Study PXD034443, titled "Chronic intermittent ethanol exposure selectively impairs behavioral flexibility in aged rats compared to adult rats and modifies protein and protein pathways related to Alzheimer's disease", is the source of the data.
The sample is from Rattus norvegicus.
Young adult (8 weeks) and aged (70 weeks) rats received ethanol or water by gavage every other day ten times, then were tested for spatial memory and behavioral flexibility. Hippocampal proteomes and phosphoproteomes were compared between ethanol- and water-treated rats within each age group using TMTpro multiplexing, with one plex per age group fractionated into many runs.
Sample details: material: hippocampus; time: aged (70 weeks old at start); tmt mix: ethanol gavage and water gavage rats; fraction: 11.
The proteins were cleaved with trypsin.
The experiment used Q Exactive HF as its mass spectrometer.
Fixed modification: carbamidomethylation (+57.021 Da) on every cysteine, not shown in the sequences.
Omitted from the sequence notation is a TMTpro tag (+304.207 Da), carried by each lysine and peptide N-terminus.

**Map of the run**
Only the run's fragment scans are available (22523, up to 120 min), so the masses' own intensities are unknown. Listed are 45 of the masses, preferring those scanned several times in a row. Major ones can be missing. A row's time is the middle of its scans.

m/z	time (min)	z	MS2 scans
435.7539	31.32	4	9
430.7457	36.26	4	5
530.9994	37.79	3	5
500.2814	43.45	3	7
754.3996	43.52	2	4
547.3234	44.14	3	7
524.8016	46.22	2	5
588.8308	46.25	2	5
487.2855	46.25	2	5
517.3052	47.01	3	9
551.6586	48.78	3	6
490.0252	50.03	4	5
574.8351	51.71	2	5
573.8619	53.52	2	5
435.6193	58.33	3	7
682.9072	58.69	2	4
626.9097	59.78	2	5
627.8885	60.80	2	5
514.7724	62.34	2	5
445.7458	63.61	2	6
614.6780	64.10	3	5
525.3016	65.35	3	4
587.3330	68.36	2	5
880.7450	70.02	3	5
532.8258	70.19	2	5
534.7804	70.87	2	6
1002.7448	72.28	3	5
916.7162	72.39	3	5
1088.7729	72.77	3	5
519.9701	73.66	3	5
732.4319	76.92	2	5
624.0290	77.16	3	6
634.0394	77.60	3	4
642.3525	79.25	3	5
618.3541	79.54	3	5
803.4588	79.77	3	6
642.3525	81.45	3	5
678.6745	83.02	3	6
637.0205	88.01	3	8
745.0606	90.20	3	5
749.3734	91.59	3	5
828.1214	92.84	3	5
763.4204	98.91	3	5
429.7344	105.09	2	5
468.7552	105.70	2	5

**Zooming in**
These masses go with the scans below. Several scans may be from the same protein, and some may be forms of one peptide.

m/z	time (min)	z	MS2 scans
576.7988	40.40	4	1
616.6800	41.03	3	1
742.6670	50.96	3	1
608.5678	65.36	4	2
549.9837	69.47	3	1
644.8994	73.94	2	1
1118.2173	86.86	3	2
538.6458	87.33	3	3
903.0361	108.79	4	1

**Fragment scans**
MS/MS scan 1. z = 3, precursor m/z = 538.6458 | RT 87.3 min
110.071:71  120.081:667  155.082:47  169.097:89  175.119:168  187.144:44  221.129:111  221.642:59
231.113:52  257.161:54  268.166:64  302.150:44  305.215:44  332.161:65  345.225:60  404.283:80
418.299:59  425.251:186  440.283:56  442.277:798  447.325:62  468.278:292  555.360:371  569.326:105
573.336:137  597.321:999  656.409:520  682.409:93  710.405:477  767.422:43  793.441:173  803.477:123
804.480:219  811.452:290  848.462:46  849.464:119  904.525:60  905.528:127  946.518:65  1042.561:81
Candidates, best first:
  YEITFTLPAVR	99%
Fragment annotation:
110.071:71(n/a)  120.081:667(imm. F)  155.082:47(n/a)  169.097:89(int. PA)  175.119:168(y(1))  187.144:44(n/a)  221.129:111(n/a)  221.642:59(y(4)(2+))
231.113:52(n/a)  257.161:54(y(2)-NH3)  268.166:64(int. PAV)  302.150:44(n/a)  305.215:44(whole tag)  332.161:65(n/a)  345.225:60(y(3))  404.283:80(n/a)
418.299:59(n/a)  425.251:186(y(4)-NH3)  440.283:56(a(1))  442.277:798(y(4))  447.325:62(n/a)  468.278:292(b(1))  555.360:371(y(5))  569.326:105(a(2))
573.336:137(n/a)  597.321:999(b(2))  656.409:520(y(6))  682.409:93(a(3))  710.405:477(b(3))  767.422:43(n/a)  793.441:173(b(4)-H2O)  803.477:123(y(7))
804.480:219(n/a)  811.452:290(b(4))  848.462:46(n/a)  849.464:119(n/a)  904.525:60(y(8))  905.528:127(n/a)  946.518:65(n/a)  1042.561:81(n/a)

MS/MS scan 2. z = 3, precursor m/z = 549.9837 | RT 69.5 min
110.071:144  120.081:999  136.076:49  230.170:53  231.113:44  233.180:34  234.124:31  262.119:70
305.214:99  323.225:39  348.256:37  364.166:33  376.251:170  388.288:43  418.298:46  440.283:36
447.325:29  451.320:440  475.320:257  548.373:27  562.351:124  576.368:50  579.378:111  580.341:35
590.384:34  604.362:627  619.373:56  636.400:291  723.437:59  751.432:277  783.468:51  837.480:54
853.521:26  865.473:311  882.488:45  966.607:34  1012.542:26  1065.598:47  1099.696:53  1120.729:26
Candidates, best first:
  AVEFNFGQK	99%
Fragment annotation:
110.071:144(n/a)  120.081:999(imm. F)  136.076:49(n/a)  230.170:53(n/a)  231.113:44(n/a)  233.180:34(n/a)  234.124:31(int. FN-CO)  262.119:70(int. FN)
305.214:99(whole tag)  323.225:39(n/a)  348.256:37(a(1))  364.166:33(n/a)  376.251:170(b(1))  388.288:43(n/a)  418.298:46(n/a)  440.283:36(n/a)
447.325:29(a(2))  451.320:440(y(1))  475.320:257(b(2))  548.373:27(n/a)  562.351:124(y(2)-NH3)  576.368:50(a(3))  579.378:111(y(2))  580.341:35(n/a)
590.384:34(n/a)  604.362:627(b(3))  619.373:56(y(3)-NH3)  636.400:291(y(3))  723.437:59(a(4))  751.432:277(b(4))  783.468:51(y(4))  837.480:54(a(5))
853.521:26(n/a)  865.473:311(b(5))  882.488:45(n/a)  966.607:34(n/a)  1012.542:26(b(6))  1065.598:47(n/a)  1099.696:53(n/a)  1120.729:26(n/a)

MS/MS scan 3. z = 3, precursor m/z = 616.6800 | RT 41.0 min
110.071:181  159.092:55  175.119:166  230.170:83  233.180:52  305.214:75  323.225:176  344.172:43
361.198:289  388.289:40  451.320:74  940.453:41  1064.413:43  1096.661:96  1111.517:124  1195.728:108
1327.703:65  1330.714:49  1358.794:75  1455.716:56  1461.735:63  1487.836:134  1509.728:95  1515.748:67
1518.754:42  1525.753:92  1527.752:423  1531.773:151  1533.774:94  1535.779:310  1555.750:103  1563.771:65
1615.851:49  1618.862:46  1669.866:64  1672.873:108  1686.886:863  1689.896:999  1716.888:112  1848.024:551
Candidates, best first:
  KGNSTVYEWR	99%
Fragment annotation:
110.071:181(n/a)  159.092:55(imm. W)  175.119:166(y(1))  230.170:83(n/a)  233.180:52(n/a)  305.214:75(whole tag)  323.225:176(n/a)  344.172:43(y(2)-NH3)
361.198:289(y(2))  388.289:40(n/a)  451.320:74(n/a)  940.453:41(y(7))  1064.413:43(n/a)  1096.661:96(b(5))  1111.517:124(y(9))  1195.728:108(b(6))
1327.703:65(n/a)  1330.714:49(n/a)  1358.794:75(b(7))  1455.716:56(n/a)  1461.735:63(n/a)  1487.836:134(b(8))  1509.728:95(n/a)  1515.748:67(n/a)
1518.754:42(n/a)  1525.753:92(n/a)  1527.752:423(n/a)  1531.773:151(n/a)  1533.774:94(n/a)  1535.779:310(n/a)  1555.750:103(n/a)  1563.771:65(n/a)
1615.851:49(n/a)  1618.862:46(n/a)  1669.866:64(n/a)  1672.873:108(n/a)  1686.886:863(n/a)  1689.896:999(n/a)  1716.888:112(n/a)  1848.024:551(parent)

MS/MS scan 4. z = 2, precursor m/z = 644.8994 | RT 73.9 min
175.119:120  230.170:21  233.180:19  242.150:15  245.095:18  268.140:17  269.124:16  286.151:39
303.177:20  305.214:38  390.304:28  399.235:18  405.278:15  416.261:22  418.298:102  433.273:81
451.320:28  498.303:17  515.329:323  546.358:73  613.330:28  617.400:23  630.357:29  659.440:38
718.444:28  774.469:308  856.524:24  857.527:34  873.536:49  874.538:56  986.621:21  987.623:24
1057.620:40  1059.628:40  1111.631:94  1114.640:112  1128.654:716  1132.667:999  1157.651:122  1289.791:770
Candidates, best first:
  QLLDVLQR	99%
Fragment annotation:
175.119:120(y(1))  230.170:21(n/a)  233.180:19(n/a)  242.150:15(n/a)  245.095:18(n/a)  268.140:17(n/a)  269.124:16(n/a)  286.151:39(y(2)-NH3)
303.177:20(y(2))  305.214:38(whole tag)  390.304:28(n/a)  399.235:18(y(3)-NH3)  405.278:15(a(1))  416.261:22(y(3))  418.298:102(n/a)  433.273:81(b(1))
451.320:28(n/a)  498.303:17(y(4)-NH3)  515.329:323(y(4))  546.358:73(b(2))  613.330:28(y(5)-NH3)  617.400:23(n/a)  630.357:29(y(5))  659.440:38(b(3))
718.444:28(n/a)  774.469:308(b(4))  856.524:24(y(7))  857.527:34(n/a)  873.536:49(b(5))  874.538:56(n/a)  986.621:21(b(6))  987.623:24(b(6) iso1)
1057.620:40(n/a)  1059.628:40(n/a)  1111.631:94(n/a)  1114.640:112(n/a)  1128.654:716(n/a)  1132.667:999(n/a)  1157.651:122(n/a)  1289.791:770(n/a)

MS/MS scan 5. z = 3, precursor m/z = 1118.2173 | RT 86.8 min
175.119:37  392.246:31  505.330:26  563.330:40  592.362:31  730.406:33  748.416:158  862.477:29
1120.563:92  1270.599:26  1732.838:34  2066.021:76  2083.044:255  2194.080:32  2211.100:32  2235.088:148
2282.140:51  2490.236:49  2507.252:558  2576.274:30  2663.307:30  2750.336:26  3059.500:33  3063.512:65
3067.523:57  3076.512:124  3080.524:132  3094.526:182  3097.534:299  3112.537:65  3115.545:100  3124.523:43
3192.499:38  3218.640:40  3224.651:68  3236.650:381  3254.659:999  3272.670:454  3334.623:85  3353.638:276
Candidates, best first:
  SLSSS[Phospho]PQAQPPRPAELSDEEVAELFQR	90%
  SLSS[Phospho]SPQAQPPRPAELSDEEVAELFQR	5%
The site of the modification is ambiguous.
Fragment annotation, taking the likeliest candidate:
175.119:37(y(1))  392.246:31(b(1))  505.330:26(b(2))  563.330:40(y(4))  592.362:31(b(3))  730.406:33(n/a)  748.416:158(b(5)-H3PO4)  862.477:29(y(7))
1120.563:92(y(9))  1270.599:26(b(9))  1732.838:34(y(15))  2066.021:76(y(18)-NH3)  2083.044:255(y(18))  2194.080:32(y(19)-NH3)  2211.100:32(y(19))  2235.088:148(n/a)
2282.140:51(y(20))  2490.236:49(y(22)-NH3)  2507.252:558(y(22))  2576.274:30(y(23)-H3PO4)  2663.307:30(y(24)-H3PO4)  2750.336:26(y(25)-H3PO4)  3059.500:33(n/a)  3063.512:65(n/a)
3067.523:57(n/a)  3076.512:124(n/a)  3080.524:132(b(26)-H3PO4)  3094.526:182(n/a)  3097.534:299(n/a)  3112.537:65(n/a)  3115.545:100(n/a)  3124.523:43(n/a)
3192.499:38(n/a)  3218.640:40(n/a)  3224.651:68(n/a)  3236.650:381(n/a)  3254.659:999(n/a)  3272.670:454(n/a)  3334.623:85(n/a)  3353.638:276(n/a)

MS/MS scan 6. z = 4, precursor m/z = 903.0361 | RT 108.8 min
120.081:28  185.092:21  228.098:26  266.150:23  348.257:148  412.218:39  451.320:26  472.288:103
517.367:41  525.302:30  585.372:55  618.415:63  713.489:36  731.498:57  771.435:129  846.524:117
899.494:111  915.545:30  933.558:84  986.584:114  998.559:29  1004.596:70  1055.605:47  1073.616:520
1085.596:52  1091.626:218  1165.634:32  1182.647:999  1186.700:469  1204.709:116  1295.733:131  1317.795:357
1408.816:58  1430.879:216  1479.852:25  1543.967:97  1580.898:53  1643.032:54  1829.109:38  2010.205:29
Candidates, best first:
  VLTLDSASILLLVQGTVTAIIPSVQGEIPLSR via the M+1 peak	99%
Fragment annotation:
120.081:28(n/a)  185.092:21(int. PS)  228.098:26(n/a)  266.150:23(n/a)  348.257:148(n/a)  412.218:39(int. PSVQ)  451.320:26(n/a)  472.288:103(y(4))
517.367:41(b(2))  525.302:30(n/a)  585.372:55(y(5))  618.415:63(b(3))  713.489:36(b(4)-H2O)  731.498:57(b(4))  771.435:129(y(7))  846.524:117(b(5))
899.494:111(y(8))  915.545:30(b(6)-H2O)  933.558:84(b(6))  986.584:114(b(7)-H2O)  998.559:29(y(9))  1004.596:70(b(7))  1055.605:47(n/a)  1073.616:520(b(8)-H2O)
1085.596:52(y(10))  1091.626:218(b(8))  1165.634:32(n/a)  1182.647:999(y(11))  1186.700:469(b(9)-H2O)  1204.709:116(b(9))  1295.733:131(y(12))  1317.795:357(b(10))
1408.816:58(y(13))  1430.879:216(b(11))  1479.852:25(y(14))  1543.967:97(b(12))  1580.898:53(y(15))  1643.032:54(b(13))  1829.109:38(n/a)  2010.205:29(b(17)-H2O)

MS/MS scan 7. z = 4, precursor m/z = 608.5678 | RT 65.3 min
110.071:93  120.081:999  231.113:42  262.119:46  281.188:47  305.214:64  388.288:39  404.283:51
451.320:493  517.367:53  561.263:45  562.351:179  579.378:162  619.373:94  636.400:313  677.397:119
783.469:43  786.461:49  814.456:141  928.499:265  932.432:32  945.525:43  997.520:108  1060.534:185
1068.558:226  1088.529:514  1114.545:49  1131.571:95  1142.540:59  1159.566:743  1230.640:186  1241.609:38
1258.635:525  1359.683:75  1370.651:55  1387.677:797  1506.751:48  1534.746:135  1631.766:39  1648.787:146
Relative to scan 2, the neutral mass is about 783.31 Da heavier. The peaks in common include scan 2's y(1), y(2), y(3) and y(4). Moved by the same mass: that scan's b(1) to 1159.57 (b(7) here), b(2) to 1258.64 (b(8) here), b(3) to 1387.68 (b(9) here), b(4) to 1534.75 (b(10) here), b(5) to 1648.79 (b(11) here).
Candidates, best first:
  VLCHNCAVEFNFGQK	99%
Fragment annotation:
110.071:93(imm. H)  120.081:999(imm. F)  231.113:42(n/a)  262.119:46(int. FN)  281.188:47(n/a)  305.214:64(whole tag)  388.288:39(n/a)  404.283:51(b(1))
451.320:493(y(1))  517.367:53(b(2))  561.263:45(n/a)  562.351:179(y(2)-NH3)  579.378:162(y(2))  619.373:94(y(3)-NH3)  636.400:313(y(3))  677.397:119(b(3))
783.469:43(y(4))  786.461:49(a(4))  814.456:141(b(4))  928.499:265(b(5))  932.432:32(n/a)  945.525:43(n/a)  997.520:108(n/a)  1060.534:185(a(6))
1068.558:226(n/a)  1088.529:514(b(6))  1114.545:49(n/a)  1131.571:95(a(7))  1142.540:59(b(7)-NH3)  1159.566:743(b(7))  1230.640:186(a(8))  1241.609:38(b(8)-NH3)
1258.635:525(b(8))  1359.683:75(a(9))  1370.651:55(b(9)-NH3)  1387.677:797(b(9))  1506.751:48(a(10))  1534.746:135(b(10))  1631.766:39(b(11)-NH3)  1648.787:146(b(11))

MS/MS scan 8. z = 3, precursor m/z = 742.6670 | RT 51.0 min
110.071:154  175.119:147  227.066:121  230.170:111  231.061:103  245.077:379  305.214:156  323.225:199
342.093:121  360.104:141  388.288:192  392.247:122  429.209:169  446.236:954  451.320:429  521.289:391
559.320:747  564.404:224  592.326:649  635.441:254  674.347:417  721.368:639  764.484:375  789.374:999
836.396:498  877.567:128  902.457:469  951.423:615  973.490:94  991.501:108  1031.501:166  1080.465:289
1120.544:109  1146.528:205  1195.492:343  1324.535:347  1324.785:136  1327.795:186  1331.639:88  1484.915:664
Candidates, best first:
  SEAEDDEDEIDDLPSSR	99%
Fragment annotation:
110.071:154(n/a)  175.119:147(y(1))  227.066:121(int. ED-H2O)  230.170:111(n/a)  231.061:103(int. DD)  245.077:379(int. ED)  305.214:156(whole tag)  323.225:199(n/a)
342.093:121(int. EDD-H2O)  360.104:141(int. EDD)  388.288:192(n/a)  392.247:122(b(1))  429.209:169(y(4)-NH3)  446.236:954(y(4))  451.320:429(n/a)  521.289:391(b(2))
559.320:747(y(5))  564.404:224(n/a)  592.326:649(b(3))  635.441:254(n/a)  674.347:417(y(6))  721.368:639(b(4))  764.484:375(n/a)  789.374:999(y(7))
836.396:498(b(5))  877.567:128(n/a)  902.457:469(y(8))  951.423:615(b(6))  973.490:94(n/a)  991.501:108(n/a)  1031.501:166(y(9))  1080.465:289(b(7))
1120.544:109(n/a)  1146.528:205(y(10))  1195.492:343(b(8))  1324.535:347(b(9))  1324.785:136(n/a)  1327.795:186(n/a)  1331.639:88(n/a)  1484.915:664(n/a)

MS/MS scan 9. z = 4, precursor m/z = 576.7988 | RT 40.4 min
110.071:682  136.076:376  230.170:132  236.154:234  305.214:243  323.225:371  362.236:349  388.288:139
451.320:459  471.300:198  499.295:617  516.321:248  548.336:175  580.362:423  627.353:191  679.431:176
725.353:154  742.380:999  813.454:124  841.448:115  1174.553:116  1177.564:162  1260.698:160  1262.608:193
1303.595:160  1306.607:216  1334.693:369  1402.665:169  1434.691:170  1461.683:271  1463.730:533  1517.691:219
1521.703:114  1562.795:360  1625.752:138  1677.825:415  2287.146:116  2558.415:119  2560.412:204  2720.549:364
Candidates, best first:
  GHQDVEAAQAEYVEK, carrying a sodium ion in place of a proton (+21.982 Da) at an undetermined site	90%
Fragment annotation:
110.071:682(imm. H)  136.076:376(imm. Y)  230.170:132(n/a)  236.154:234(n/a)  305.214:243(whole tag)  323.225:371(n/a)  362.236:349(b(1))  388.288:139(n/a)
451.320:459(y(1))  471.300:198(a(2))  499.295:617(b(2))  516.321:248(n/a)  548.336:175(n/a)  580.362:423(y(2))  627.353:191(b(3))  679.431:176(y(3))
725.353:154(b(4)-NH3)  742.380:999(b(4))  813.454:124(a(5))  841.448:115(b(5))  1174.553:116(n/a)  1177.564:162(n/a)  1260.698:160(n/a)  1262.608:193(n/a)
1303.595:160(n/a)  1306.607:216(n/a)  1334.693:369(y(9))  1402.665:169(n/a)  1434.691:170(n/a)  1461.683:271(n/a)  1463.730:533(y(10))  1517.691:219(n/a)
1521.703:114(n/a)  1562.795:360(y(11))  1625.752:138(b(12))  1677.825:415(y(12))  2287.146:116(n/a)  2558.415:119(n/a)  2560.412:204(n/a)  2720.549:364(n/a)

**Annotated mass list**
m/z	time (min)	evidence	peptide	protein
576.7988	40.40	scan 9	GHQDVEAAQAEYVEK with a sodium ion in place of a proton (+21.982 Da); the site is not settled	a variant or close relative of Pccb
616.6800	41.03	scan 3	KGNSTVYEWR	Cdk5rap3
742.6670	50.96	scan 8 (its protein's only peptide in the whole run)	SEAEDDEDEIDDLPSSR	Ksr1 (rests on one peptide)
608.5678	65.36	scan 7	VLCHNCAVEFNFGQK	Hnrnpu
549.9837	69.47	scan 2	AVEFNFGQK	Hnrnpu
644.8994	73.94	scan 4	QLLDVLQR	Dagla
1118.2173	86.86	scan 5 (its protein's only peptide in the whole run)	SLSSS[Phospho]PQAQPPRPAELSDEEVAELFQR (site uncertain)	Gripap1 (rests on one peptide)
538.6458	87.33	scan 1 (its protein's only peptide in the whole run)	YEITFTLPAVR	Adissp (rests on one peptide)
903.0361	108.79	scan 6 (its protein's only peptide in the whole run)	VLTLDSASILLLVQGTVTAIIPSVQGEIPLSR via the M+1 peak	Mpi (rests on one peptide)

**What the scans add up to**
- Scans 2 and 7: 2 peptides of Heterogeneous nuclear ribonucleoprotein U (Hnrnpu, Q6IMY8). These scans cover residues 422-436 of its 798 residues.